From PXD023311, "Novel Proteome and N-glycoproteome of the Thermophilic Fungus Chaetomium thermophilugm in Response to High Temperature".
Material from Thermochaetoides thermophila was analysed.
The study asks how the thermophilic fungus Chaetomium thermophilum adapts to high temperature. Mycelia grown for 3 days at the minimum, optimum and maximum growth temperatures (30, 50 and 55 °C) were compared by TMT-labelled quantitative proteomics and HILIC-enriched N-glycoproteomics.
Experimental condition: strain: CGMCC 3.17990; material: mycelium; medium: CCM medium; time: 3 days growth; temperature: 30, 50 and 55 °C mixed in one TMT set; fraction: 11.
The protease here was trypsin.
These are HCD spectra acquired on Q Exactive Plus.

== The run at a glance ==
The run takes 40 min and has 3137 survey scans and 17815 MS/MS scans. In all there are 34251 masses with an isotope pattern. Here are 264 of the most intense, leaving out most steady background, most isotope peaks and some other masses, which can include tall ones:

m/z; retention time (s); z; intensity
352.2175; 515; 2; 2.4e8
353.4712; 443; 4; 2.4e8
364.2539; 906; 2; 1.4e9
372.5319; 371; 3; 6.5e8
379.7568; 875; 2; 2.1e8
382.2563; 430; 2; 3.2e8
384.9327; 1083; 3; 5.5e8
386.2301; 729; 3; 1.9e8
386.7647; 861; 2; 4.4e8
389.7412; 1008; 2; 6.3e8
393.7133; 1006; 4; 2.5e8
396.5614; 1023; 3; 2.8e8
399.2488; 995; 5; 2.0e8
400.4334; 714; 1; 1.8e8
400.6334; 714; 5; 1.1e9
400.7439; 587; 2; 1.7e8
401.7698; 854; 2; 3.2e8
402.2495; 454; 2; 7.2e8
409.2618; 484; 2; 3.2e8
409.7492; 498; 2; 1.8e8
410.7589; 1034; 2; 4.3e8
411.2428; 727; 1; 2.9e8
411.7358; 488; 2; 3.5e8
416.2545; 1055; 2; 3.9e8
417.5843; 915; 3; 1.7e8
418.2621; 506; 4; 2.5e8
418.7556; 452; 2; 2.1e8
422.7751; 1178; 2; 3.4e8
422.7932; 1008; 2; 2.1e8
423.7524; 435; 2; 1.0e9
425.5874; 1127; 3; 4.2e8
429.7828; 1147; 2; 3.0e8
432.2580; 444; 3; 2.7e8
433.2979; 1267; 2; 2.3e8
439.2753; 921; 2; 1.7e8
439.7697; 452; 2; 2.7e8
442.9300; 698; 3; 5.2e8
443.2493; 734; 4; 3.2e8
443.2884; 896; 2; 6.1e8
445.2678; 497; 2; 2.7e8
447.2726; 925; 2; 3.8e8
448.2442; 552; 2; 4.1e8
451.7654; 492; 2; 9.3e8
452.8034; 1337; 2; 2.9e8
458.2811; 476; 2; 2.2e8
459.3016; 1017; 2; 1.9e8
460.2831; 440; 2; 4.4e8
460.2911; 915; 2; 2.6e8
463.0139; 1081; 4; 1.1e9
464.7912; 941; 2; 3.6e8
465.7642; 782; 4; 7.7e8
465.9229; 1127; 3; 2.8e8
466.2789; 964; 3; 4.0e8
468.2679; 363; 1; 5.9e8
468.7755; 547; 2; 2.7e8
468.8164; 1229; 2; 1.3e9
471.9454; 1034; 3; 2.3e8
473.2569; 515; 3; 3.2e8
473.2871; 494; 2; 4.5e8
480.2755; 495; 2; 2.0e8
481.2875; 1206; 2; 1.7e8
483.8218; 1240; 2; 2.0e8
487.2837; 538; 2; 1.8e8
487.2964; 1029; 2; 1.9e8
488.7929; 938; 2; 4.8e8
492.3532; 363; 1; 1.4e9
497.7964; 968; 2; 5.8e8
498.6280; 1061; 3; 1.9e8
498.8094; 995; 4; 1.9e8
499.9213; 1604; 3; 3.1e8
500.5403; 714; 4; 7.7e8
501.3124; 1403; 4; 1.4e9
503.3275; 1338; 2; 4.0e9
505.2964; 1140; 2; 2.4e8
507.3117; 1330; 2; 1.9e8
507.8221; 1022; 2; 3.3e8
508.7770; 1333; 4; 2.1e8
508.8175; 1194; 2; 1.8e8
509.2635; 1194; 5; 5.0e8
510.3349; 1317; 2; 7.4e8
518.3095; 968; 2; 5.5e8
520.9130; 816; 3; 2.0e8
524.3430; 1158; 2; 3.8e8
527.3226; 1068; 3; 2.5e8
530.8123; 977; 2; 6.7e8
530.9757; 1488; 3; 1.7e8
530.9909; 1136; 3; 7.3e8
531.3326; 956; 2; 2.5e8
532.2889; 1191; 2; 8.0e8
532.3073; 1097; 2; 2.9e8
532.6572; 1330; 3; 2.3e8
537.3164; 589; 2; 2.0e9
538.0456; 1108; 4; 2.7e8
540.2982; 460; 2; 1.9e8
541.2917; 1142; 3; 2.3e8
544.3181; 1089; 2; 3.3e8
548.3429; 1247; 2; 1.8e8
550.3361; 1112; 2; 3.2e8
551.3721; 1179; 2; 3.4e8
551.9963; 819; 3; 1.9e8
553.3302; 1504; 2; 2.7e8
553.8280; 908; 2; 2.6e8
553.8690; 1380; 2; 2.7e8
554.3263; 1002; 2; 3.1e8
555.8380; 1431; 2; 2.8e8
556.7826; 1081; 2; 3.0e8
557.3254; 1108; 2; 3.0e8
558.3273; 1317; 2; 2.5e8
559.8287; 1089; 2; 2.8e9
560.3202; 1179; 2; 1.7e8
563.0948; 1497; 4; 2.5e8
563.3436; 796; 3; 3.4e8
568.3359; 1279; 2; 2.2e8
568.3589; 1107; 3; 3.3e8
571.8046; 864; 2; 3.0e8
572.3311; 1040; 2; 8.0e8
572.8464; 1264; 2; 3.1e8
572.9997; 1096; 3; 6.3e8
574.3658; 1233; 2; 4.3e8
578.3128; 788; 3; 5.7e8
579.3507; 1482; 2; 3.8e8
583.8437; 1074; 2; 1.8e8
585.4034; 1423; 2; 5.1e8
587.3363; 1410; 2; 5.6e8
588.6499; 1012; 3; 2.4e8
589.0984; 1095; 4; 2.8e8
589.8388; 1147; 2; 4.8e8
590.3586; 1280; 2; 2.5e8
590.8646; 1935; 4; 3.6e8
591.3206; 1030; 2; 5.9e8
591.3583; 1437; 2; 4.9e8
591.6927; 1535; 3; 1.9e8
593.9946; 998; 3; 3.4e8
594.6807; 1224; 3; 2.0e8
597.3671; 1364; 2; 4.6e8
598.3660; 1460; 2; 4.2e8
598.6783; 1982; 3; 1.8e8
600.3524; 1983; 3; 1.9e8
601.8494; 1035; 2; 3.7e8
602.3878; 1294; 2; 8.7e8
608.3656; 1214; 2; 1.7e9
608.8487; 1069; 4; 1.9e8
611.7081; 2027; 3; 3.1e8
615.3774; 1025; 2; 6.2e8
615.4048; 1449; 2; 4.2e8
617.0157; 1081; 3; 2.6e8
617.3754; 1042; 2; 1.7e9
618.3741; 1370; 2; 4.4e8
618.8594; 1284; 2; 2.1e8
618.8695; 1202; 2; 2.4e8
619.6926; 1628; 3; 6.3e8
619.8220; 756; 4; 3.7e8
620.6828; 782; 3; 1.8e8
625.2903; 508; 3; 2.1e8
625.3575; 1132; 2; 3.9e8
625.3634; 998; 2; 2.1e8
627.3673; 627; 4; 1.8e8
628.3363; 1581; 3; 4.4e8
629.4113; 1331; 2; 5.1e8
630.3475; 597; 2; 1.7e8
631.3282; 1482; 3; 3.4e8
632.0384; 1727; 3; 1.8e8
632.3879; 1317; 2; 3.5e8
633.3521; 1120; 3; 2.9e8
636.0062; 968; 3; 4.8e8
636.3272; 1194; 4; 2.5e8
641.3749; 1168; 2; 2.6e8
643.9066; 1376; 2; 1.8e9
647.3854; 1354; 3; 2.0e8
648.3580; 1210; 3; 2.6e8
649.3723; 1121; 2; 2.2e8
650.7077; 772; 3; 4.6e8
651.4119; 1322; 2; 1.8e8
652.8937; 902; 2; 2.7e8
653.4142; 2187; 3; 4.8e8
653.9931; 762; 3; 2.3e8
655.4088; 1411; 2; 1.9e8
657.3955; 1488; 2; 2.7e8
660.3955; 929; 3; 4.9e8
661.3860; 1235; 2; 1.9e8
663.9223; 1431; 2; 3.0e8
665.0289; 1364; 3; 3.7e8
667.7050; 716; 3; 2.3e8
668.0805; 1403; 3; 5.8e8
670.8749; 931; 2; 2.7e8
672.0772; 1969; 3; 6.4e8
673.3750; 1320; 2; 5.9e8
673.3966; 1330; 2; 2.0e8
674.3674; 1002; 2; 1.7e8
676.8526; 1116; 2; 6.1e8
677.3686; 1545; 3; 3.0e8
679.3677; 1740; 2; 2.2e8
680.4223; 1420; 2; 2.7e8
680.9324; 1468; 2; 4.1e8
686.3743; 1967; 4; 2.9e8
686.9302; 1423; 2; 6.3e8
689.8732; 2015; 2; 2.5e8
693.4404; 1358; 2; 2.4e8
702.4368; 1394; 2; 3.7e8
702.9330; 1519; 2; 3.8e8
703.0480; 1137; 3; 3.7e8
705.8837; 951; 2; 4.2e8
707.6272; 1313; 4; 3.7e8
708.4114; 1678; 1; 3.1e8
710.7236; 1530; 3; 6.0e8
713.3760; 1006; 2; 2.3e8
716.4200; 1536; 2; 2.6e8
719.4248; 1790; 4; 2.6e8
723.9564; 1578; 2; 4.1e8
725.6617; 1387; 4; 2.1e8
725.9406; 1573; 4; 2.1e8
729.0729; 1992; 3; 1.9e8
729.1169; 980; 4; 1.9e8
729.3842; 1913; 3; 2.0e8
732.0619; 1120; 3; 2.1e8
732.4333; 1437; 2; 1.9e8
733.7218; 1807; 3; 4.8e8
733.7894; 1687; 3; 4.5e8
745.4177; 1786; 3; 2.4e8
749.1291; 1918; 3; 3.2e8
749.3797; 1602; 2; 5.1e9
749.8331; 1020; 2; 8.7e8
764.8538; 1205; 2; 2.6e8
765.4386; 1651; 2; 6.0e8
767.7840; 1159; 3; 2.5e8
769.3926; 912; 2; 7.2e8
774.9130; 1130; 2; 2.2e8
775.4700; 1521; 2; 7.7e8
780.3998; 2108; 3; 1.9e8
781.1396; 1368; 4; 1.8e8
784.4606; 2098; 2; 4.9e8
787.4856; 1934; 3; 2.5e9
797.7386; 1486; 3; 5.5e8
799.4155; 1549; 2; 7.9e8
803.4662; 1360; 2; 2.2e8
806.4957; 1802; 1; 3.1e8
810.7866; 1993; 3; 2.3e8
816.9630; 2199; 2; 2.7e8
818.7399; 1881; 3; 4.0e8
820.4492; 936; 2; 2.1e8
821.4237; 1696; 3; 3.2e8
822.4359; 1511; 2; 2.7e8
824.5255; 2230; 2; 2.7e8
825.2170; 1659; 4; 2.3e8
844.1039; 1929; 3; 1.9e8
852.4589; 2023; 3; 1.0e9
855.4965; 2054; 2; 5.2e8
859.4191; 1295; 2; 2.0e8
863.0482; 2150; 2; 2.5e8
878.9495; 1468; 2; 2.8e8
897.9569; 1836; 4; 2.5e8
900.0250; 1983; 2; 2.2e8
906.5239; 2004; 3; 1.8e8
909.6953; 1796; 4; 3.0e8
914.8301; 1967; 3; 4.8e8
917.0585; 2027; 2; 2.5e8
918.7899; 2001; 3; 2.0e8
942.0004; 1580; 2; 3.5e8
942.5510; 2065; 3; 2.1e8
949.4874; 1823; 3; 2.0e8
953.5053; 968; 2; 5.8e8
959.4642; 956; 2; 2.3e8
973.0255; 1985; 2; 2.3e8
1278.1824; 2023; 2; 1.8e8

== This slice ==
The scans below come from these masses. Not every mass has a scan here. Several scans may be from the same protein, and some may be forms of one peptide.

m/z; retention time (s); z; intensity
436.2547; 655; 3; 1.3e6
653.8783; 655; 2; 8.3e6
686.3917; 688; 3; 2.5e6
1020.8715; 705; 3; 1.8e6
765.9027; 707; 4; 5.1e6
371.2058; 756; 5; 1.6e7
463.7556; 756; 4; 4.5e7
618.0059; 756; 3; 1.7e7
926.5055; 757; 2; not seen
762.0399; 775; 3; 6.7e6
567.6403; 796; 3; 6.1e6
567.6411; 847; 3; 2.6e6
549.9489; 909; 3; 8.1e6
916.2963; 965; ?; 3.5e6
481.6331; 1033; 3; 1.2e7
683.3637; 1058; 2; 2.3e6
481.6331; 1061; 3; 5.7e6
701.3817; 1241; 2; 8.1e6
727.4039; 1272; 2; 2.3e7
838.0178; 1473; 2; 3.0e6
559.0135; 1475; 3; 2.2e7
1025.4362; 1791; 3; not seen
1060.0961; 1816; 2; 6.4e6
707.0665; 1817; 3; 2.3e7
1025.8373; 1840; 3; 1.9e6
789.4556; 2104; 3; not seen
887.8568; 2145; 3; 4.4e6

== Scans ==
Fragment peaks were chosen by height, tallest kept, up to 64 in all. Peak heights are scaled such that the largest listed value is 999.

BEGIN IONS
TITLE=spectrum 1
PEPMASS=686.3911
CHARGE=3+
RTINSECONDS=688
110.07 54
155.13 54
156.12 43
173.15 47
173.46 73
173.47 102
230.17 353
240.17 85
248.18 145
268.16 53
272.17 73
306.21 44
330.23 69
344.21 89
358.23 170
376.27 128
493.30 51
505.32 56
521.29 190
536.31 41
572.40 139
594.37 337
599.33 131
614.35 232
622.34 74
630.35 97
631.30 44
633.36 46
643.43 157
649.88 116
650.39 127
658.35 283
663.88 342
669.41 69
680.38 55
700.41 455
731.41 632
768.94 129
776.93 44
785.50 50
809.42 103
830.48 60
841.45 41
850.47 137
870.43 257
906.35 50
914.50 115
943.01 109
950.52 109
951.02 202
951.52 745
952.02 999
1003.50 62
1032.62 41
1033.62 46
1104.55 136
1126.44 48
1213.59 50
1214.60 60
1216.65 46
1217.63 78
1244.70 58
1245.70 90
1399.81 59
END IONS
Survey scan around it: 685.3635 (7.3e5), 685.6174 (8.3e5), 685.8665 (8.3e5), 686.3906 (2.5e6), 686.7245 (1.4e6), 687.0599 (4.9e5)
ID: (tmt)-QYHPDK(tmt)VPEEK(tmt)
Estimated confidence: confident, 99%
Identified fragments: 110.07 -> H immonium, 230.17 -> whole tag, 330.23 -> a1, 358.23 -> b1, 376.27 -> y1, 493.30 -> a2, 505.32 -> y2, 521.29 -> b2, 594.37 -> y6(2+), 614.35 -> b6(2+), 630.35 -> a3, 658.35 -> b3, 663.88 -> b7(2+), 669.41 -> internal PDK(tmt)V, 680.38 -> parent-H2O(3+), 700.41 -> y8(2+), 731.41 -> y4, 768.94 -> y9(2+), 776.93 -> b9(2+), 830.48 -> y5, 841.45 -> b10(2+), 850.47 -> y10(2+), 870.43 -> b5, 1399.81 -> y8

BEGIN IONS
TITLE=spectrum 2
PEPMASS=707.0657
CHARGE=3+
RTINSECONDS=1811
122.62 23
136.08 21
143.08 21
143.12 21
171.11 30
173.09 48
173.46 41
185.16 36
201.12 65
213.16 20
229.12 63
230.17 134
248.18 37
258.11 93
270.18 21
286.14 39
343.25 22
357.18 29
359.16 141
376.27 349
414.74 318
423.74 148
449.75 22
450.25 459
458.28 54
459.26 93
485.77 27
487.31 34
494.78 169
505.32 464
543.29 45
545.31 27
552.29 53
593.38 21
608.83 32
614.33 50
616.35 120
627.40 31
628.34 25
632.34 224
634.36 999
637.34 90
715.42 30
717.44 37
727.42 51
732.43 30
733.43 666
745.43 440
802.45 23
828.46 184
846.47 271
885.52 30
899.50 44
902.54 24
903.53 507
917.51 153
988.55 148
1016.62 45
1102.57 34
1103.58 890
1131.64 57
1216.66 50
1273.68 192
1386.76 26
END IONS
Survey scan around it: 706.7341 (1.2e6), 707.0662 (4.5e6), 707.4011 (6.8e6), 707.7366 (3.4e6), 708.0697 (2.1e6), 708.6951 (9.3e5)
ID: (tmt)-LDSSITAADIGLVEEK(tmt)
Estimated confidence: confident, 99%
Identified fragments: 143.08 -> internal AA, 143.12 -> internal IG-CO, 171.11 -> internal IG, 173.09 -> internal TA, 185.16 -> internal LV-CO, 201.12 -> internal SI, 213.16 -> internal LV, 229.12 -> internal DI, 230.17 -> whole tag, 258.11 -> internal AAD, 270.18 -> internal GLV, 286.14 -> internal DIG, 343.25 -> b1, 357.18 -> internal ADIG, 359.16 -> internal TAAD, 376.27 -> y1, 458.28 -> b2, 487.31 -> y2-H2O, 505.32 -> y2, 545.31 -> b3, 614.33 -> b4-H2O, 616.35 -> y3-H2O, 632.34 -> b4, 634.36 -> y3, 715.42 -> y4-H2O, 727.42 -> b5-H2O, 733.43 -> y4, 745.43 -> b5, 828.46 -> b6-H2O, 846.47 -> b6, 885.52 -> y6-H2O, 899.50 -> b7-H2O, 903.53 -> y6, 917.51 -> b7, 988.55 -> b8, 1016.62 -> y7, 1103.58 -> b9, 1131.64 -> y8, 1216.66 -> b10, 1273.68 -> b11, 1386.76 -> b12

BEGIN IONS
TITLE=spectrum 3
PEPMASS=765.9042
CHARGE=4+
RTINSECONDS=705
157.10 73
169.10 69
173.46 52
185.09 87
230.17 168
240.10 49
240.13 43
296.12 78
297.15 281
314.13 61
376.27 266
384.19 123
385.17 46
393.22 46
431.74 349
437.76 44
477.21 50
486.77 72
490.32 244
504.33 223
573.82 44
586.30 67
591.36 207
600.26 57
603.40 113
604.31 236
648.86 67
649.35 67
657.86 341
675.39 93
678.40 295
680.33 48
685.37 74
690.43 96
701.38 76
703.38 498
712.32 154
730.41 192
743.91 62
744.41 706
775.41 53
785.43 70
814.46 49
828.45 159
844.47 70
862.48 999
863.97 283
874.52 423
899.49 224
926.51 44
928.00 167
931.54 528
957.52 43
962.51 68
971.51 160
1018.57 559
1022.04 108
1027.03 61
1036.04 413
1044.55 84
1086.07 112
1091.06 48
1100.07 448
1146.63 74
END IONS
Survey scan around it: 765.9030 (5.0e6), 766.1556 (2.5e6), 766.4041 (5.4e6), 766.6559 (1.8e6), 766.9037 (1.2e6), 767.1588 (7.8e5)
ID: (tmt)-DGTTVPSENK(tmt)PAAAGSEQPSSTNK(tmt)
Estimated confidence: confident, 99%
Identified fragments: 157.10 -> internal PS-CO, 169.10 -> internal PA, 185.09 -> internal PS, 230.17 -> whole tag, 240.13 -> internal PAA, 296.12 -> internal PSE-H2O, 314.13 -> internal PSE, 376.27 -> y1, 431.74 -> y6(2+), 486.77 -> y7-H2O(2+), 490.32 -> y2, 586.30 -> b4-H2O, 591.36 -> y3, 604.31 -> b4, 675.39 -> a5, 678.40 -> y4, 685.37 -> b5-H2O, 703.38 -> b5, 744.41 -> b10(2+), 785.43 -> internal PSENK(tmt), 828.45 -> b12(2+), 844.47 -> y6-H2O, 862.48 -> y6, 863.97 -> b13(2+), 899.49 -> b14(2+), 928.00 -> b15(2+), 957.52 -> y15-NH3(2+), 962.51 -> b16-H2O(2+), 971.51 -> b16(2+), 1027.03 -> b17-H2O(2+), 1036.04 -> b17(2+), 1091.06 -> b18-H2O(2+), 1100.07 -> b18(2+)

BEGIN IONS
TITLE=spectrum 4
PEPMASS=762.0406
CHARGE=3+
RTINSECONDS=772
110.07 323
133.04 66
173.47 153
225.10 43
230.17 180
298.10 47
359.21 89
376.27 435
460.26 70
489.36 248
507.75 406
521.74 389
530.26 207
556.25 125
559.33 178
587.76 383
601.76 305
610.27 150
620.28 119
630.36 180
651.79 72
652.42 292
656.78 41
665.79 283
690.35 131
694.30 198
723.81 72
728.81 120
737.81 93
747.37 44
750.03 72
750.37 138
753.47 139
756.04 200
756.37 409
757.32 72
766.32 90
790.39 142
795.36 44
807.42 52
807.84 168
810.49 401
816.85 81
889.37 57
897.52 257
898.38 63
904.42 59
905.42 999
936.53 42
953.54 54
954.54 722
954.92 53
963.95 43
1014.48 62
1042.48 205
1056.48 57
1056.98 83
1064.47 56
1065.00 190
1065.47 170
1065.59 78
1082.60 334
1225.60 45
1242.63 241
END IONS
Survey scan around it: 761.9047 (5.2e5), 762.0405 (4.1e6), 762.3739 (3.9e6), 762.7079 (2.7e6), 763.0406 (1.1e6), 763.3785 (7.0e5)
ID: (tmt)-ETVAC(cam)DHC(cam)QGSGTYIK(tmt)
Estimated confidence: confident, 99%
Identified fragments: 110.07 -> H immonium, 133.04 -> C(cam) immonium, 230.17 -> whole tag, 298.10 -> internal HC(cam), 359.21 -> b1, 376.27 -> y1, 460.26 -> b2, 489.36 -> y2, 521.74 -> b7(2+), 559.33 -> b3, 601.76 -> b8(2+), 630.36 -> b4, 652.42 -> y3, 656.78 -> b9-H2O(2+), 665.79 -> b9(2+), 690.35 -> y10(2+), 694.30 -> b10(2+), 728.81 -> b11-H2O(2+), 737.81 -> b11(2+), 753.47 -> y4, 756.04 -> parent-H2O(3+), 756.37 -> parent-NH3(3+), 757.32 -> b12-H2O(2+), 766.32 -> b12(2+), 790.39 -> b5, 807.84 -> b13-H2O(2+), 810.49 -> y5, 816.85 -> b13(2+), 889.37 -> b14-H2O(2+), 897.52 -> y6, 898.38 -> b14(2+), 904.42 -> y14-NH3(2+), 905.42 -> b6, 936.53 -> y7-H2O, 954.54 -> y7, 954.92 -> b15(2+), 1014.48 -> a7, 1042.48 -> b7, 1082.60 -> y8, 1225.60 -> y9-NH3, 1242.63 -> y9

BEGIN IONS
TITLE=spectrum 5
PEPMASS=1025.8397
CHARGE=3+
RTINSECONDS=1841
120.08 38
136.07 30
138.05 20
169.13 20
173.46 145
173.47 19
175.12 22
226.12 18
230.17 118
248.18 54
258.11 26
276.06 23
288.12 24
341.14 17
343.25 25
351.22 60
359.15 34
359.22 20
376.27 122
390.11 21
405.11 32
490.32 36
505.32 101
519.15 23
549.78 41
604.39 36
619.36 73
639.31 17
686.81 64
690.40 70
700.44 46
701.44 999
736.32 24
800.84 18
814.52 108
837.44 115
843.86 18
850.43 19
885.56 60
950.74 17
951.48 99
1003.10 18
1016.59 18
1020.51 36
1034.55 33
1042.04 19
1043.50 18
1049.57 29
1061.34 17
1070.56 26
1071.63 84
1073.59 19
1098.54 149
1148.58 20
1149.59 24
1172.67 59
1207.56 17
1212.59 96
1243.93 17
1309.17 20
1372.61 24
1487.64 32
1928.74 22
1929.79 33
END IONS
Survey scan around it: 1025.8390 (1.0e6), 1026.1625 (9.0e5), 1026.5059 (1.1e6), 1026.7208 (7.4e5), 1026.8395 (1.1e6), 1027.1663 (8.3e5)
ID: (tmt)-LFEAM(ox)NFNC(cam)DESSLTGEAIPVEK(tmt)
Estimated confidence: confident, 99%
Identified fragments: 120.08 -> F immonium, 230.17 -> whole tag, 258.11 -> internal GEA, 276.06 -> internal C(cam)D, 288.12 -> internal TGE, 343.25 -> b1, 351.22 -> y4(2+), 359.15 -> internal TGEA, 376.27 -> y1, 390.11 -> internal NC(cam)D, 405.11 -> internal C(cam)DE, 490.32 -> b2, 505.32 -> y2, 519.15 -> internal NC(cam)DE, 604.39 -> y3, 619.36 -> b3, 690.40 -> b4, 701.44 -> y4, 814.52 -> y5, 837.44 -> b5, 885.56 -> y6, 951.48 -> b6, 1034.55 -> b7-CH4SO, 1070.56 -> a7, 1071.63 -> y8, 1098.54 -> b7, 1172.67 -> y9, 1212.59 -> b8, 1372.61 -> b9, 1487.64 -> b10

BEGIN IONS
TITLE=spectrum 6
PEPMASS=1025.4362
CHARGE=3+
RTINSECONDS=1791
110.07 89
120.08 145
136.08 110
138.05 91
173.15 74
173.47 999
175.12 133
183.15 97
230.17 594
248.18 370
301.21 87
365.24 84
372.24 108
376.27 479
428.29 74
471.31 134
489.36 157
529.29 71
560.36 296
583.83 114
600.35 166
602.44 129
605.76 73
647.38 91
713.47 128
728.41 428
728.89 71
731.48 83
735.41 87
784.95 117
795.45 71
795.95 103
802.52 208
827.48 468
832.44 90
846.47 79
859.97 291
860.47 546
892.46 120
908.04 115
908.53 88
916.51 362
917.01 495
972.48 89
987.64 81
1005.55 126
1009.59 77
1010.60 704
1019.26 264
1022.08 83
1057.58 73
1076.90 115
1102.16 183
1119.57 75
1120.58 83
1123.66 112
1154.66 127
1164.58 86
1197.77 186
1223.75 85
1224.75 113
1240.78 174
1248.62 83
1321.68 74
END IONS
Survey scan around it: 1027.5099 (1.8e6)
ID: unknown

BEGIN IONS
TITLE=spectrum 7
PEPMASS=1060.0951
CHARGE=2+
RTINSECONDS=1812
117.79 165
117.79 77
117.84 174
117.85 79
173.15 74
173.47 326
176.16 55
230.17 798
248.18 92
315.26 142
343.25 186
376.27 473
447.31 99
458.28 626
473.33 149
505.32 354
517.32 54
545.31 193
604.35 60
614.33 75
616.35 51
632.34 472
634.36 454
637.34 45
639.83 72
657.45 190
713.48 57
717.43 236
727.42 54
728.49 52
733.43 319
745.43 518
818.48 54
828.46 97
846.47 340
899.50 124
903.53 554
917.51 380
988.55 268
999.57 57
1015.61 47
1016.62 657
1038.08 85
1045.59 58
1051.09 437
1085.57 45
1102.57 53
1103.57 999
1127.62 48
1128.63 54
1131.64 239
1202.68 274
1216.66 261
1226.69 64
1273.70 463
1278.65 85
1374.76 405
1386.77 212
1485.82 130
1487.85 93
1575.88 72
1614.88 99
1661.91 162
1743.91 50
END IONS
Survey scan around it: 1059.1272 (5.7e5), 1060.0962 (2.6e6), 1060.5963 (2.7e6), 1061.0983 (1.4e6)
Same neutral mass as scan 2, at another charge and at about the same time. Recurring here: that scan's b12, y1, y2, y3, y4, y6, y7 and y8.
ID: (tmt)-LDSSITAADIGLVEEK(tmt)
Estimated confidence: confident, 99%
Identified fragments: 230.17 -> whole tag, 315.26 -> a1, 343.25 -> b1, 376.27 -> y1, 458.28 -> b2, 505.32 -> y2, 517.32 -> a3, 545.31 -> b3, 604.35 -> a4, 614.33 -> b4-H2O, 616.35 -> y3-H2O, 632.34 -> b4, 634.36 -> y3, 717.43 -> a5, 727.42 -> b5-H2O, 733.43 -> y4, 745.43 -> b5, 818.48 -> a6, 828.46 -> b6-H2O, 846.47 -> b6, 899.50 -> b7-H2O, 903.53 -> y6, 917.51 -> b7, 988.55 -> b8, 1016.62 -> y7, 1051.09 -> parent-H2O(2+), 1085.57 -> b9-H2O, 1103.57 -> b9, 1131.64 -> y8, 1202.68 -> y9, 1216.66 -> b10, 1374.76 -> y11, 1386.77 -> b12, 1485.82 -> b13, 1487.85 -> y12, 1614.88 -> b14, 1661.91 -> y14, 1743.91 -> b15

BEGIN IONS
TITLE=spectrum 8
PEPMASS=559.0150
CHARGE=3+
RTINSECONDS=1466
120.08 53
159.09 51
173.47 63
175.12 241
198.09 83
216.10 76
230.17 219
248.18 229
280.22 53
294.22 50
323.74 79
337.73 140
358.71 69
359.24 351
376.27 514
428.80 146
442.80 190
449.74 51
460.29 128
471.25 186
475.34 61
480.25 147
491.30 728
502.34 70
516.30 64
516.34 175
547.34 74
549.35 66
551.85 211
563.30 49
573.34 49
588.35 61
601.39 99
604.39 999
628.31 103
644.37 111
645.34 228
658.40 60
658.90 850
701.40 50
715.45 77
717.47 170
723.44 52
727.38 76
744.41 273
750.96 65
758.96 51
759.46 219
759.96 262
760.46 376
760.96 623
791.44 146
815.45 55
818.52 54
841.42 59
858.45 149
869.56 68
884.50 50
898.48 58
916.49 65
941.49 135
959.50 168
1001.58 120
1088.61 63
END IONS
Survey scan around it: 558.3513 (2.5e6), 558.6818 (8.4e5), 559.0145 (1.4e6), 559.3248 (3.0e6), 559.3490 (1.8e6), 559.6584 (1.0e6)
ID: (tmt)-K(tmt)SPLFAVDLAR
Estimated confidence: confident, 99%
Identified fragments: 120.08 -> F immonium, 175.12 -> y1, 230.17 -> whole tag, 294.22 -> b1(2+), 337.73 -> b2(2+), 359.24 -> y3, 442.80 -> b4(2+), 516.34 -> b5(2+), 551.85 -> b6(2+), 573.34 -> y5, 601.39 -> b7(2+), 644.37 -> y6, 658.90 -> b8(2+), 715.45 -> b9(2+), 750.96 -> b10(2+), 791.44 -> y7, 1001.58 -> y9, 1088.61 -> y10

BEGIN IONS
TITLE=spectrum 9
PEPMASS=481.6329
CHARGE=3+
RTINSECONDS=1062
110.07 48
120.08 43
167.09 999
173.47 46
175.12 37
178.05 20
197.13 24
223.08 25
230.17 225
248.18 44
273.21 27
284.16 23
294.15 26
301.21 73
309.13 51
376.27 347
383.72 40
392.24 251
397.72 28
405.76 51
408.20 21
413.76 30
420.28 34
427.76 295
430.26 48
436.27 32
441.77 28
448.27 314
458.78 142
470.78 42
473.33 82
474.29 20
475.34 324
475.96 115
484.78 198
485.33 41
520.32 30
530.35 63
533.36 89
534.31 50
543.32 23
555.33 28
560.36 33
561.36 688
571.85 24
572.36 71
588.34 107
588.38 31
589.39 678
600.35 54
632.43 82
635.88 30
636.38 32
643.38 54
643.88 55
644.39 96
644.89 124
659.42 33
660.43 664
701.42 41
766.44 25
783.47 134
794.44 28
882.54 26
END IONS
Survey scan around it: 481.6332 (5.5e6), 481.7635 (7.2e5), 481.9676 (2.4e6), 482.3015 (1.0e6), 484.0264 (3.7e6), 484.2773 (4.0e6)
ID: (tmt)-AFLVH(cam)NVK(tmt)
Estimated confidence: probable, 90%
Identified fragments: 110.07 -> H immonium, 120.08 -> F immonium, 230.17 -> whole tag, 273.21 -> a1, 294.15 -> internal VH(cam), 301.21 -> b1, 309.13 -> internal H(cam)N, 376.27 -> y1, 383.72 -> y4-NH3(2+), 392.24 -> y4(2+), 408.20 -> internal VH(cam)N, 420.28 -> a2, 427.76 -> b5(2+), 430.26 -> b2-H2O, 441.77 -> y5(2+), 448.27 -> b2, 475.34 -> y2, 475.96 -> parent-NH3(3+), 484.78 -> b6(2+), 533.36 -> a3, 534.31 -> b7(2+), 561.36 -> b3, 571.85 -> y7(2+), 572.36 -> y3-NH3, 589.39 -> y3, 632.43 -> a4, 660.43 -> b4, 766.44 -> y4-NH3, 783.47 -> y4, 882.54 -> y5

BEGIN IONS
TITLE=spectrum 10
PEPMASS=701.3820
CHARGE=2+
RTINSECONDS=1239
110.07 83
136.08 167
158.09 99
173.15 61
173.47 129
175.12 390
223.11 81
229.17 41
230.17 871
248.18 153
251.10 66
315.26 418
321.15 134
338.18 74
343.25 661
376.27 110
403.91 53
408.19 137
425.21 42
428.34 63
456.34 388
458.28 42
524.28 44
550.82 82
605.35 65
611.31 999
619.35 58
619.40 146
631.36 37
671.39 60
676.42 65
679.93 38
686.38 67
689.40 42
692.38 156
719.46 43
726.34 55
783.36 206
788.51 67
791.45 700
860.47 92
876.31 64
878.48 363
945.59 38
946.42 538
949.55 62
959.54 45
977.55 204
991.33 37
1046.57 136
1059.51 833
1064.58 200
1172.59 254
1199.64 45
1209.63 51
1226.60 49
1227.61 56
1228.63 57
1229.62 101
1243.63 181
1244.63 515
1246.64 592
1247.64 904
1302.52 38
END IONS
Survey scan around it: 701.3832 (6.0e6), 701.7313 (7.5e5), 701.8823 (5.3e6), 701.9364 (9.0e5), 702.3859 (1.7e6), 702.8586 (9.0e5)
ID: (tmt)-IIYGDSVSYR
Estimated confidence: confident, 99%
Identified fragments: 136.08 -> Y immonium, 158.09 -> y1-NH3, 175.12 -> y1, 223.11 -> internal SY-CO, 230.17 -> whole tag, 251.10 -> internal SY, 315.26 -> a1, 321.15 -> y2-NH3, 338.18 -> y2, 343.25 -> b1, 408.19 -> y3-NH3, 425.21 -> y3, 428.34 -> a2, 456.34 -> b2, 524.28 -> y4, 611.31 -> y5, 619.40 -> b3, 676.42 -> b4, 692.38 -> parent-H2O(2+), 726.34 -> y6, 783.36 -> y7, 791.45 -> b5, 860.47 -> b6-H2O, 878.48 -> b6, 946.42 -> y8, 949.55 -> a7, 959.54 -> b7-H2O, 977.55 -> b7, 1046.57 -> b8-H2O, 1059.51 -> y9, 1064.58 -> b8, 1209.63 -> b9-H2O

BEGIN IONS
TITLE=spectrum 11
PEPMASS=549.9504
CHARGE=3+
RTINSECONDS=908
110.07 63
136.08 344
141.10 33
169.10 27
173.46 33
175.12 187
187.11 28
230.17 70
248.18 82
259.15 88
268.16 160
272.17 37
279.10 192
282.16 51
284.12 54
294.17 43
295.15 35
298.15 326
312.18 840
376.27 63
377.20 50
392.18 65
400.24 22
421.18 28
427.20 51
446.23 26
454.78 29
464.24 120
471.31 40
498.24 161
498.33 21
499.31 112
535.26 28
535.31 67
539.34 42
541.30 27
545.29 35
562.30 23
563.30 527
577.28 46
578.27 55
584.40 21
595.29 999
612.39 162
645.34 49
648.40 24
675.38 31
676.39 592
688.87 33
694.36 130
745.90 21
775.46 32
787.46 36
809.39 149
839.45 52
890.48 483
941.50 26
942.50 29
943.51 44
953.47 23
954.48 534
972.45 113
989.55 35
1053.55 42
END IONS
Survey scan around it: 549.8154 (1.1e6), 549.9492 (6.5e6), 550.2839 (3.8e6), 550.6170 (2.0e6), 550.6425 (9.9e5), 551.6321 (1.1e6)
ID: (tmt)-M(ox)SVIYDVPADHR
Estimated confidence: confident, 99%
Identified fragments: 110.07 -> H immonium, 136.08 -> Y immonium, 141.10 -> internal PA-CO, 169.10 -> internal PA, 175.12 -> y1, 187.11 -> internal SV, 230.17 -> whole tag, 279.10 -> internal YD, 284.12 -> internal PAD, 294.17 -> y2-H2O, 295.15 -> y2-NH3, 298.15 -> y5(2+), 312.18 -> y2, 377.20 -> b1, 392.18 -> internal IYD, 400.24 -> b2-CH4SO, 421.18 -> internal PADH, 427.20 -> y3, 446.23 -> b2-H2O, 464.24 -> b2, 498.24 -> y4, 499.31 -> b3-CH4SO, 535.31 -> a3, 545.29 -> b3-H2O, 563.30 -> b3, 577.28 -> y5-H2O, 578.27 -> y5-NH3, 595.29 -> y5, 612.39 -> b4-CH4SO, 648.40 -> a4, 676.39 -> b4, 694.36 -> y6, 775.46 -> b5-CH4SO, 809.39 -> y7, 839.45 -> b5, 890.48 -> b6-CH4SO, 954.48 -> b6, 972.45 -> y8, 989.55 -> b7-CH4SO, 1053.55 -> b7

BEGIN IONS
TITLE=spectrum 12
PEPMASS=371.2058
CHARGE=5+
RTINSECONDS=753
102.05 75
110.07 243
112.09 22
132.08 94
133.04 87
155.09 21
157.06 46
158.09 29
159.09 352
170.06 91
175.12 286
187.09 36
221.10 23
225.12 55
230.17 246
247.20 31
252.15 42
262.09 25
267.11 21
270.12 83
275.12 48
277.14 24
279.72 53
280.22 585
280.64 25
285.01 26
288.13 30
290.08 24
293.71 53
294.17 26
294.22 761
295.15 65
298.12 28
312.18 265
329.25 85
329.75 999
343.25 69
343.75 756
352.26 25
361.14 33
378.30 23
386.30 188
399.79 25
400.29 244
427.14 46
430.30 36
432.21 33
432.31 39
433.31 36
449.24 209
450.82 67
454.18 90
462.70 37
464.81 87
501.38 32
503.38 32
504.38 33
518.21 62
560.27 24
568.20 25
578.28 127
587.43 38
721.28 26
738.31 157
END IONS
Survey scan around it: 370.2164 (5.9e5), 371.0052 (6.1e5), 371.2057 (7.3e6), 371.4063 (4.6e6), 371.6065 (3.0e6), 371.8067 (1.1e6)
ID: (tmt)-K(tmt)VIEWC(cam)EHHR
Estimated confidence: confident, 99%
Identified fragments: 102.05 -> E immonium, 110.07 -> H immonium, 112.09 -> R-NH3 immonium, 133.04 -> C(cam) immonium, 158.09 -> y1-NH3, 159.09 -> W immonium, 175.12 -> y1, 225.12 -> y3(2+), 230.17 -> whole tag, 262.09 -> internal C(cam)E-CO, 267.11 -> internal EH, 275.12 -> internal HH, 280.64 -> y4-H2O(2+), 290.08 -> internal C(cam)E, 294.17 -> y2-H2O, 294.22 -> b1(2+), 295.15 -> y2-NH3, 312.18 -> y2, 343.75 -> b2(2+), 361.14 -> y5-NH3(2+), 400.29 -> b3(2+), 427.14 -> internal C(cam)EH, 432.21 -> y3-NH3, 449.24 -> y3, 454.18 -> y6-NH3(2+), 462.70 -> y6(2+), 464.81 -> b4(2+), 518.21 -> y7-H2O(2+), 560.27 -> y4-H2O, 578.28 -> y4, 587.43 -> b1, 721.28 -> y5-NH3, 738.31 -> y5

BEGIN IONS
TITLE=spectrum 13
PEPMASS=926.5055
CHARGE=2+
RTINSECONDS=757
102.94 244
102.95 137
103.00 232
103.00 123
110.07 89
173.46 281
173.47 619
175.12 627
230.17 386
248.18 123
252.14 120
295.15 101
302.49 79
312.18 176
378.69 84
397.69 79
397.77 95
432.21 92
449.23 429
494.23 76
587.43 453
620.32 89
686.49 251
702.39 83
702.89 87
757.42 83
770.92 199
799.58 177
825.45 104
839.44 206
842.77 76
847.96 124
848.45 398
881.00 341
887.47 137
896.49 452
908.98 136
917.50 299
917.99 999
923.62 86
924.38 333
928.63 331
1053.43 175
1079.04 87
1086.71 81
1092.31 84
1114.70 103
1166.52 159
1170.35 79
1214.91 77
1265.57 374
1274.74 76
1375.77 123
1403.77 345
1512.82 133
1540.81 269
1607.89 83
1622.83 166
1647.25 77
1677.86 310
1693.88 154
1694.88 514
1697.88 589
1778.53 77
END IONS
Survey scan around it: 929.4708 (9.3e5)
The same neutral mass as scan 12, at another charge and at about the same time. Shared peaks include scan 12's b1, y1, y2 and y3.
ID: (tmt)-K(tmt)VIEWC(cam)EHHR
Estimated confidence: confident, 99%
Identified fragments: 110.07 -> H immonium, 175.12 -> y1, 230.17 -> whole tag, 295.15 -> y2-NH3, 312.18 -> y2, 432.21 -> y3-NH3, 449.23 -> y3, 587.43 -> b1, 686.49 -> b2, 702.39 -> b7(2+), 702.89 -> b7(2+) isotope, 770.92 -> b8(2+), 799.58 -> b3, 839.44 -> b9(2+), 917.50 -> parent-H2O(2+), 917.99 -> parent-NH3(2+), 924.38 -> y6, 928.63 -> b4, 1053.43 -> y7, 1114.70 -> b5, 1166.52 -> y8, 1265.57 -> y9, 1274.74 -> b6, 1375.77 -> a7, 1403.77 -> b7, 1540.81 -> b8

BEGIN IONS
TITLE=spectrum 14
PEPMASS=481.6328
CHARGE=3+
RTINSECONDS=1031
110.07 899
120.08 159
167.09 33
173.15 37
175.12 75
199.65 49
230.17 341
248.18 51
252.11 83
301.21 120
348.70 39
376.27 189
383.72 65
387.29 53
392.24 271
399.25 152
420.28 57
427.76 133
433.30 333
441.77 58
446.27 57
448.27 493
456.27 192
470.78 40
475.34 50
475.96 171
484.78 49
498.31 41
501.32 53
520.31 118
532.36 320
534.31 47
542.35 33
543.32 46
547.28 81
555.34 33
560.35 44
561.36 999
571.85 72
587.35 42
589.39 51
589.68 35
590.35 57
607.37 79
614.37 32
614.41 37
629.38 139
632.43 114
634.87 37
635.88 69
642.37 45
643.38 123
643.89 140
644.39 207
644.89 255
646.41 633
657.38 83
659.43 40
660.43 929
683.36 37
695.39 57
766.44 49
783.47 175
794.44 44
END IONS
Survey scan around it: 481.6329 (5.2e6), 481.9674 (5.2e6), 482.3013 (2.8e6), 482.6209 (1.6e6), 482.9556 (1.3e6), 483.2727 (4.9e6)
Same neutral mass and time as scan 9, whose b6(2+), b7(2+), y2, y3, y4, y4(2+), y5(2+) and y7(2+) recur. So it is probably the same peptide, though this scan can't settle it alone.
ID: none found

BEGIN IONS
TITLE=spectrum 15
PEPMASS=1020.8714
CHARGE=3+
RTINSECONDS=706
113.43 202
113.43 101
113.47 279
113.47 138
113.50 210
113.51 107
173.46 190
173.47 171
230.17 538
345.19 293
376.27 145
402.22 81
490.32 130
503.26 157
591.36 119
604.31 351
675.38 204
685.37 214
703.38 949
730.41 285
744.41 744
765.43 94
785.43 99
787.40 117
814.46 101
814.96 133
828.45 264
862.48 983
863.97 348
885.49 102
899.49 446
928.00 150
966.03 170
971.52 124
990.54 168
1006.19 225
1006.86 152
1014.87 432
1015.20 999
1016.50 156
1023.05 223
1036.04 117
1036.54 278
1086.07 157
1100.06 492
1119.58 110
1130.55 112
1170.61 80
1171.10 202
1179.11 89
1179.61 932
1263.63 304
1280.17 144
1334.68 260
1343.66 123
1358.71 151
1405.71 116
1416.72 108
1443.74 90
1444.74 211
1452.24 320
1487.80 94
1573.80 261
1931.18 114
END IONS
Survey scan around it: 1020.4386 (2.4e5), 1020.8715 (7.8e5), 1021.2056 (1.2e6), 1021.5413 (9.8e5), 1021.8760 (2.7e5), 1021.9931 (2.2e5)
Same neutral mass as scan 3, in a different charge state and at about the same time. Recurring here: that scan's b15(2+), b16(2+), b17(2+), b18(2+), y1, y2, y3 and y6.
ID: (tmt)-DGTTVPSENK(tmt)PAAAGSEQPSSTNK(tmt)
Estimated confidence: confident, 99%
Identified fragments: 230.17 -> whole tag, 345.19 -> b1, 376.27 -> y1, 402.22 -> b2, 490.32 -> y2, 503.26 -> b3, 591.36 -> y3, 604.31 -> b4, 675.38 -> a5, 685.37 -> b5-H2O, 703.38 -> b5, 744.41 -> b10(2+), 765.43 -> y5, 785.43 -> internal PSENK(tmt), 787.40 -> y14(2+), 828.45 -> b12(2+), 862.48 -> y6, 863.97 -> b13(2+), 899.49 -> b14(2+), 928.00 -> b15(2+), 966.03 -> y15(2+), 971.52 -> b16(2+), 990.54 -> y7, 1014.87 -> parent-H2O(3+), 1015.20 -> parent-NH3(3+), 1016.50 -> b8, 1023.05 -> y16(2+), 1036.04 -> b17(2+), 1036.54 -> b17(2+) isotope, 1100.06 -> b18(2+), 1119.58 -> y8, 1130.55 -> b9, 1170.61 -> y19-H2O(2+), 1171.10 -> y19-NH3(2+), 1179.61 -> y19(2+), 1263.63 -> y10, 1334.68 -> y11, 1358.71 -> y23(2+), 1405.71 -> y12, 1487.80 -> b10, 1573.80 -> y14

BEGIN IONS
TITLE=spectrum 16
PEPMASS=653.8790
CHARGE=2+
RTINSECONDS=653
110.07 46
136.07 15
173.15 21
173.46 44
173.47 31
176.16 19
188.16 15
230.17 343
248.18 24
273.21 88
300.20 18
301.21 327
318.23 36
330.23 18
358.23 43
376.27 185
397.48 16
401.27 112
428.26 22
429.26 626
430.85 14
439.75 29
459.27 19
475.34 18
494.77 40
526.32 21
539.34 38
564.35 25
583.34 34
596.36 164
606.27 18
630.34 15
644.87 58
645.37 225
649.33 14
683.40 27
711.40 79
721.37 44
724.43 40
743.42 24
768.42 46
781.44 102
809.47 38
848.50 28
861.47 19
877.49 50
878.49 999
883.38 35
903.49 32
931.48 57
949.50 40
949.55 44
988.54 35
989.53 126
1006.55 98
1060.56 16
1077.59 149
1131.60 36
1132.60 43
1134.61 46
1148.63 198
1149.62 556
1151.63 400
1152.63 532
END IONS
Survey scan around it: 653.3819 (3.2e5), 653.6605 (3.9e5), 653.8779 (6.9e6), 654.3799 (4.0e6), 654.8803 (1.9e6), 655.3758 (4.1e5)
ID: (tmt)-AQPGQGYK(tmt)
Estimated confidence: confident, 99%
Identified fragments: 136.07 -> Y immonium, 230.17 -> whole tag, 273.21 -> a1, 301.21 -> b1, 376.27 -> y1, 401.27 -> a2, 429.26 -> b2, 439.75 -> y6(2+), 526.32 -> b3, 539.34 -> y2, 583.34 -> b4, 596.36 -> y3, 644.87 -> parent-H2O(2+), 645.37 -> parent-NH3(2+), 683.40 -> a5, 711.40 -> b5, 768.42 -> b6, 781.44 -> y5, 861.47 -> y6-NH3, 878.49 -> y6, 903.49 -> a7, 931.48 -> b7, 989.53 -> y7-NH3, 1006.55 -> y7
Likely also present: (tmt)-QTGNLSTK(tmt) [z=2] - 459.27 -> b2, 564.35 -> y3, 630.34 -> b4, 743.42 -> b5, 848.50 -> y6, 949.55 -> y7

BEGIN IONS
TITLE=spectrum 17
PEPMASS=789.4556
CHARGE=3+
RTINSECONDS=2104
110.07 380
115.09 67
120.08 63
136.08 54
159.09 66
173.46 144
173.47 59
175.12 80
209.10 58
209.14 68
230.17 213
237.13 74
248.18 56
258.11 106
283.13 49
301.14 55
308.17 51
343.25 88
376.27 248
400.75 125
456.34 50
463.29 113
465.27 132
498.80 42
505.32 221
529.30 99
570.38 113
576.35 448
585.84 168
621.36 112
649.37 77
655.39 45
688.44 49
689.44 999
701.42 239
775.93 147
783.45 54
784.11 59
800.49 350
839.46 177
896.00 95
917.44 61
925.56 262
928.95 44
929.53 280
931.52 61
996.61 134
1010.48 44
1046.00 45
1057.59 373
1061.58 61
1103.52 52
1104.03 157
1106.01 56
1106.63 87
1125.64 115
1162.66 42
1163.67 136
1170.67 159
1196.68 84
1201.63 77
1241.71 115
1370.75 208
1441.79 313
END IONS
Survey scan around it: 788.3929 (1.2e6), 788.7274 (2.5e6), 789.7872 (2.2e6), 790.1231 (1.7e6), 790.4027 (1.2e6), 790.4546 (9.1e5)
ID: (tmt)-ILNMVEQLAEAHVLAEK(tmt)
Estimated confidence: confident, 99%
Identified fragments: 110.07 -> H immonium, 209.10 -> internal AH, 209.14 -> internal HV-CO, 230.17 -> whole tag, 237.13 -> internal HV, 258.11 -> internal EQ, 308.17 -> internal AHV, 343.25 -> b1, 376.27 -> y1, 456.34 -> b2, 463.29 -> y6(2+), 498.80 -> y7(2+), 505.32 -> y2, 570.38 -> b3, 576.35 -> y3, 655.39 -> y10(2+), 689.44 -> y4, 701.42 -> b4, 783.45 -> parent-H2O(3+), 800.49 -> b5, 839.46 -> b13(2+), 896.00 -> b14(2+), 925.56 -> y6, 929.53 -> b6, 931.52 -> b15(2+), 996.61 -> y7, 1057.59 -> b7, 1125.64 -> y8, 1170.67 -> b8, 1196.68 -> y9, 1241.71 -> b9, 1370.75 -> b10, 1441.79 -> b11

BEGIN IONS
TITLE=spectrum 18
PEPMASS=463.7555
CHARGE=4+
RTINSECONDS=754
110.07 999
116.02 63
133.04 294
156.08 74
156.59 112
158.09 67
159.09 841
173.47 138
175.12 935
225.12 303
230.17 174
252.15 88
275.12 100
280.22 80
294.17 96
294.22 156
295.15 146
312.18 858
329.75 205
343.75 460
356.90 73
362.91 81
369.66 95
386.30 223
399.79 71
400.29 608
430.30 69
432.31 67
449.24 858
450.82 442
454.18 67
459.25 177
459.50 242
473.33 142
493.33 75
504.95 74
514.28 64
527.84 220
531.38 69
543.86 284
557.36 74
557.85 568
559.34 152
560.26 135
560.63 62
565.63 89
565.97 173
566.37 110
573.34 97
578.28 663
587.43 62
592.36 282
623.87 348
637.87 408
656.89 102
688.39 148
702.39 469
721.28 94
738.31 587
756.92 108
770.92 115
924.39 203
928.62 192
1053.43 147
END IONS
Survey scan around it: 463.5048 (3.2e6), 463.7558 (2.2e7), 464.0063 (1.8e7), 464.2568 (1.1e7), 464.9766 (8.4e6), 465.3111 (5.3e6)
The same neutral mass as scan 12, in a different charge state and at about the same time. The peaks in common include that scan's b2(2+), b3(2+), y1, y2, y3, y3(2+), y4 and y5.
ID: (tmt)-K(tmt)VIEWC(cam)EHHR
Estimated confidence: confident, 99%
Identified fragments: 110.07 -> H immonium, 133.04 -> C(cam) immonium, 156.59 -> y2(2+), 158.09 -> y1-NH3, 159.09 -> W immonium, 175.12 -> y1, 225.12 -> y3(2+), 230.17 -> whole tag, 275.12 -> internal HH, 294.17 -> y2-H2O, 294.22 -> b1(2+), 295.15 -> y2-NH3, 312.18 -> y2, 343.75 -> b2(2+), 369.66 -> y5(2+), 400.29 -> b3(2+), 449.24 -> y3, 454.18 -> y6-NH3(2+), 459.25 -> parent-H2O(4+), 459.50 -> parent-NH3(4+), 514.28 -> b8(3+), 557.85 -> b5(2+), 560.26 -> y4-H2O, 578.28 -> y4, 587.43 -> b1, 637.87 -> b6(2+), 702.39 -> b7(2+), 721.28 -> y5-NH3, 738.31 -> y5, 770.92 -> b8(2+), 924.39 -> y6, 928.62 -> b4, 1053.43 -> y7

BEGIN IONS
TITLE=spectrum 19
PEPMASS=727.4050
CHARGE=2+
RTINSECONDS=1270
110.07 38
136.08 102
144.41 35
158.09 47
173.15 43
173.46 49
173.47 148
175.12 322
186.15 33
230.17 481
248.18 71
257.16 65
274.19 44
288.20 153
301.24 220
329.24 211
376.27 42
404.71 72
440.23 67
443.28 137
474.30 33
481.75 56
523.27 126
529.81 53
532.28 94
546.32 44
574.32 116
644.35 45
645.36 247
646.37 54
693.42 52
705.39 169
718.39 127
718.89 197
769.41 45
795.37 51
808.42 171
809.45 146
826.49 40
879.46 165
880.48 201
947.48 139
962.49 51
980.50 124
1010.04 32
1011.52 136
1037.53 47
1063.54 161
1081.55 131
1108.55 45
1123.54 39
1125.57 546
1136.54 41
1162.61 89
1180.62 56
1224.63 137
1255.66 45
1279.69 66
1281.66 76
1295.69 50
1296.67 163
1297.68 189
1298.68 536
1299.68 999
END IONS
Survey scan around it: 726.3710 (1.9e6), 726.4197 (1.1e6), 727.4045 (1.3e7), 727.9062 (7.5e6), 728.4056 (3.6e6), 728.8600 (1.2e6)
ID: (tmt)-VNMAYATTVVR
Estimated confidence: confident, 99%
Identified fragments: 136.08 -> Y immonium, 158.09 -> y1-NH3, 175.12 -> y1, 230.17 -> whole tag, 257.16 -> y2-NH3, 274.19 -> y2, 301.24 -> a1, 329.24 -> b1, 443.28 -> b2, 474.30 -> y4, 546.32 -> a3, 574.32 -> b3, 645.36 -> b4, 718.39 -> parent-H2O(2+), 718.89 -> parent-NH3(2+), 808.42 -> b5, 809.45 -> y7, 879.46 -> b6, 880.48 -> y8, 962.49 -> b7-H2O, 980.50 -> b7, 1011.52 -> y9, 1063.54 -> b8-H2O, 1081.55 -> b8, 1108.55 -> y10-NH3, 1125.57 -> y10, 1162.61 -> b9-H2O, 1180.62 -> b9, 1279.69 -> b10

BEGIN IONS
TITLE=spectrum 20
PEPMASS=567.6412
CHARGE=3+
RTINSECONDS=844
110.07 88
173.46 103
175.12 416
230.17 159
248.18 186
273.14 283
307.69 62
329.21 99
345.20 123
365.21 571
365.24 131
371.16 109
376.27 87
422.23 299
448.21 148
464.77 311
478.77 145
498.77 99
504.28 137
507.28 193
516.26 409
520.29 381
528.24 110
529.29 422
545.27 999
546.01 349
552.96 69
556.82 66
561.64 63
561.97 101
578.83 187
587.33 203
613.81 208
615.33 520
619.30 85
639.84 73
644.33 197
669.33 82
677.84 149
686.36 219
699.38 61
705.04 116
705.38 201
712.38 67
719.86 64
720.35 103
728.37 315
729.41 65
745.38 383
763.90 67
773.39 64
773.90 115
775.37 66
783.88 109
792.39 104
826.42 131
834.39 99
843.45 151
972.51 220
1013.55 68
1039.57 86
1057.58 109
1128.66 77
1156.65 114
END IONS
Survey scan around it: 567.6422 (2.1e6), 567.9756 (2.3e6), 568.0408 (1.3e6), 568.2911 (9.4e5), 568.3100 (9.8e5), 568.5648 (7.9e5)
ID: (tmt)-RVEN(deam)NITVPGTDR
Estimated confidence: confident, 99%
Identified fragments: 175.12 -> y1, 230.17 -> whole tag, 273.14 -> y5(2+), 307.69 -> b3(2+), 365.21 -> b4(2+), 371.16 -> internal PGTD, 422.23 -> b5(2+), 448.21 -> y4, 478.77 -> b6(2+), 520.29 -> b7-H2O(2+), 528.24 -> y5-NH3, 529.29 -> b7(2+), 545.27 -> y5, 561.64 -> parent-H2O(3+), 561.97 -> parent-NH3(3+), 578.83 -> b8(2+), 644.33 -> y6, 712.38 -> b4-NH3, 729.41 -> b4, 745.38 -> y7, 763.90 -> b12(2+), 826.42 -> b5-NH3, 843.45 -> b5, 972.51 -> y9, 1039.57 -> b7-H2O, 1057.58 -> b7, 1128.66 -> a8, 1156.65 -> b8

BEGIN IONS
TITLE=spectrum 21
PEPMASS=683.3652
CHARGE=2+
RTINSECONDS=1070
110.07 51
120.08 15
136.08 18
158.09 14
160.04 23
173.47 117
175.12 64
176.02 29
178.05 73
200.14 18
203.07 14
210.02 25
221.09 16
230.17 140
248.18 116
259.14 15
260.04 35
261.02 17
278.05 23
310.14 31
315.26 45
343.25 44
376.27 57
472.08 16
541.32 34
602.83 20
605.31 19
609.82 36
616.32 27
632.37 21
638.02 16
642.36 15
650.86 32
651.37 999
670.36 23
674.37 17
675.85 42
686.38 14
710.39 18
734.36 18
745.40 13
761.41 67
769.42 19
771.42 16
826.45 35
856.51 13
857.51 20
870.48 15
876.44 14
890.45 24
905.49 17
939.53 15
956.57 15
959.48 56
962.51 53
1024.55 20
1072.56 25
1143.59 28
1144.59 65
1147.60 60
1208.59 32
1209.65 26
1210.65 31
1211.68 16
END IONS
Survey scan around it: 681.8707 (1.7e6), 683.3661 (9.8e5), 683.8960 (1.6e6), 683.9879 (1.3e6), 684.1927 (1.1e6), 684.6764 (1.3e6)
ID: (tmt)-LM(ox)DEVGLSTR
Estimated confidence: probable, 90%
Identified fragments: 158.09 -> y1-NH3, 175.12 -> y1, 230.17 -> whole tag, 259.14 -> y2-NH3, 315.26 -> a1, 343.25 -> b1, 541.32 -> b3-CH4SO, 605.31 -> b3, 632.37 -> y6, 651.37 -> parent-CH4SO(2+), 670.36 -> b4-CH4SO, 734.36 -> b4, 761.41 -> y7, 769.42 -> b5-CH4SO, 826.45 -> b6-CH4SO, 876.44 -> y8, 890.45 -> b6, 939.53 -> b7-CH4SO, 959.48 -> y9-CH4SO, 1072.56 -> b8-H2O

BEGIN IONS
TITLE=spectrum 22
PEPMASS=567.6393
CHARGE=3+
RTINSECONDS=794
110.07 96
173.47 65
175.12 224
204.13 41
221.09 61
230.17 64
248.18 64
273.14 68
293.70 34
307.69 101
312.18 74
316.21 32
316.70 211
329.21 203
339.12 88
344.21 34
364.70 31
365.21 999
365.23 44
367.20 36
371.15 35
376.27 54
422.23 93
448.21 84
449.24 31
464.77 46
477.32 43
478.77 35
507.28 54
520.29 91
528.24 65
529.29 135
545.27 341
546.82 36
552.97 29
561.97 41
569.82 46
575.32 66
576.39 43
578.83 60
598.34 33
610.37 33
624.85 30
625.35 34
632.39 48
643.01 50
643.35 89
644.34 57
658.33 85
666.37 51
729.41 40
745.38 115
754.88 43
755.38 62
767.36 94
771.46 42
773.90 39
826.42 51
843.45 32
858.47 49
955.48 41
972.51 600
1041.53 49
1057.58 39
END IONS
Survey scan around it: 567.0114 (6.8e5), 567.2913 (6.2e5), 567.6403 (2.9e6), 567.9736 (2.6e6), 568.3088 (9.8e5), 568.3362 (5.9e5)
The same precursor as scan 20. Recurring here: that scan's b8(2+), y1, y4, y5, y5(2+), y6, y7 and y9.
ID: (tmt)-RVEN(deam)NITVPGTDR
Estimated confidence: confident, 99%
Identified fragments: 175.12 -> y1, 230.17 -> whole tag, 273.14 -> y5(2+), 307.69 -> b3(2+), 365.21 -> b4(2+), 371.15 -> internal PGTD, 422.23 -> b5(2+), 448.21 -> y4, 478.77 -> b6(2+), 520.29 -> b7-H2O(2+), 528.24 -> y5-NH3, 529.29 -> b7(2+), 545.27 -> y5, 561.97 -> parent-NH3(3+), 569.82 -> b8-H2O(2+), 578.83 -> b8(2+), 644.34 -> y6, 729.41 -> b4, 745.38 -> y7, 826.42 -> b5-NH3, 843.45 -> b5, 858.47 -> y8, 955.48 -> y9-NH3, 972.51 -> y9, 1057.58 -> b7

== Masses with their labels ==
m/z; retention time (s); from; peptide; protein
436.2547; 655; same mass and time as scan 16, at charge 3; (tmt)-AQPGQGYK(tmt); RNA binding protein (G0S4S5)
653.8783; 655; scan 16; (tmt)-AQPGQGYK(tmt); RNA binding protein (G0S4S5)
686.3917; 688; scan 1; (tmt)-QYHPDK(tmt)VPEEK(tmt); Uncharacterized protein (G0S6V3)
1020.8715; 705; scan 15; (tmt)-DGTTVPSENK(tmt)PAAAGSEQPSSTNK(tmt); Alpha-1,2-mannosyltransferase-like protein (G0S7Q1)
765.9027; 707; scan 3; (tmt)-DGTTVPSENK(tmt)PAAAGSEQPSSTNK(tmt); Alpha-1,2-mannosyltransferase-like protein (G0S7Q1)
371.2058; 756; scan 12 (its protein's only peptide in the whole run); (tmt)-K(tmt)VIEWC(cam)EHHR; E3 ubiquitin ligase complex SCF subunit (G0S6W5) (rests on one peptide)
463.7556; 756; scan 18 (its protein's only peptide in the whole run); (tmt)-K(tmt)VIEWC(cam)EHHR; E3 ubiquitin ligase complex SCF subunit (G0S6W5) (rests on one peptide)
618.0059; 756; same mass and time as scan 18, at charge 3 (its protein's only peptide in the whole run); (tmt)-K(tmt)VIEWC(cam)EHHR; E3 ubiquitin ligase complex SCF subunit (G0S6W5) (rests on one peptide)
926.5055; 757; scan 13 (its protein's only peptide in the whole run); (tmt)-K(tmt)VIEWC(cam)EHHR; E3 ubiquitin ligase complex SCF subunit (G0S6W5) (rests on one peptide)
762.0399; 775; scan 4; (tmt)-ETVAC(cam)DHC(cam)QGSGTYIK(tmt); Uncharacterized protein (G0S6V3)
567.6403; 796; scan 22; (tmt)-RVEN(deam)NITVPGTDR; P-type Na(+) transporter (G0S451)
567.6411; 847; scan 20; (tmt)-RVEN(deam)NITVPGTDR; P-type Na(+) transporter (G0S451)
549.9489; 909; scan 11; (tmt)-M(ox)SVIYDVPADHR; P-type Na(+) transporter (G0S451)
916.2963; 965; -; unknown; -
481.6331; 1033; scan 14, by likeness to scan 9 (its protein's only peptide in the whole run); (tmt)-AFLVH(cam)NVK(tmt); 60S ribosomal protein L32-like protein (G0S6V4) (rests on one peptide)
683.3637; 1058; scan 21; (tmt)-LM(ox)DEVGLSTR; RNA binding protein (G0S4S5)
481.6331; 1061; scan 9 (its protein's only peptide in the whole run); (tmt)-AFLVH(cam)NVK(tmt); 60S ribosomal protein L32-like protein (G0S6V4) (rests on one peptide)
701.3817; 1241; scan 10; (tmt)-IIYGDSVSYR; Alpha-1,2-mannosyltransferase-like protein (G0S7Q1)
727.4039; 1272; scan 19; (tmt)-VNMAYATTVVR; P-type Na(+) transporter (G0S451)
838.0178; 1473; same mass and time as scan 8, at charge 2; (tmt)-K(tmt)SPLFAVDLAR; 6-phosphogluconate dehydrogenase NADP-binding domain-containing protein (G0S5H5)
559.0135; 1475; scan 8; (tmt)-K(tmt)SPLFAVDLAR; 6-phosphogluconate dehydrogenase NADP-binding domain-containing protein (G0S5H5)
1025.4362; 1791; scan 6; unknown; -
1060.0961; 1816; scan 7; (tmt)-LDSSITAADIGLVEEK(tmt); RNA binding protein (G0S4S5)
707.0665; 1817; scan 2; (tmt)-LDSSITAADIGLVEEK(tmt); RNA binding protein (G0S4S5)
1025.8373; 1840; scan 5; (tmt)-LFEAM(ox)NFNC(cam)DESSLTGEAIPVEK(tmt); P-type Na(+) transporter (G0S451)
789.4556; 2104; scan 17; (tmt)-ILNMVEQLAEAHVLAEK(tmt); 6-phosphogluconate dehydrogenase NADP-binding domain-containing protein (G0S5H5)
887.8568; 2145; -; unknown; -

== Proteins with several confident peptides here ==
- Scans 1 and 4: 2 peptides of Uncharacterized protein (CTHT_0026990, G0S6V3, Chaetomium thermophilum). These scans cover residues 34-44 and 191-206 of its 422 residues.
- Scans 2, 7, 16 and 21: 3 peptides of RNA binding protein (CTHT_0023360, G0S4S5, Chaetomium thermophilum). These scans cover residues 396-411, 930-937 and 939-948 of its 1192 residues.
- Scans 3, 10 and 15: 2 peptides of Alpha-1,2-mannosyltransferase-like protein (CTHT_0037130, G0S7Q1, Chaetomium thermophilum). These scans cover residues 46-69 and 217-226 of its 447 residues.
- Scans 5, 11, 19, 20 and 22: 4 peptides of P-type Na(+) transporter (CTHT_0030720, G0S451, Chaetomium thermophilum). These scans cover residues 158-193, 207-217 and 539-550 of its 1158 residues.
- Scans 8 and 17: 2 peptides of 6-phosphogluconate dehydrogenase NADP-binding domain-containing protein (CTHT_0032980, G0S5H5, Chaetomium thermophilum). These scans cover residues 187-203 and 239-249 of its 428 residues.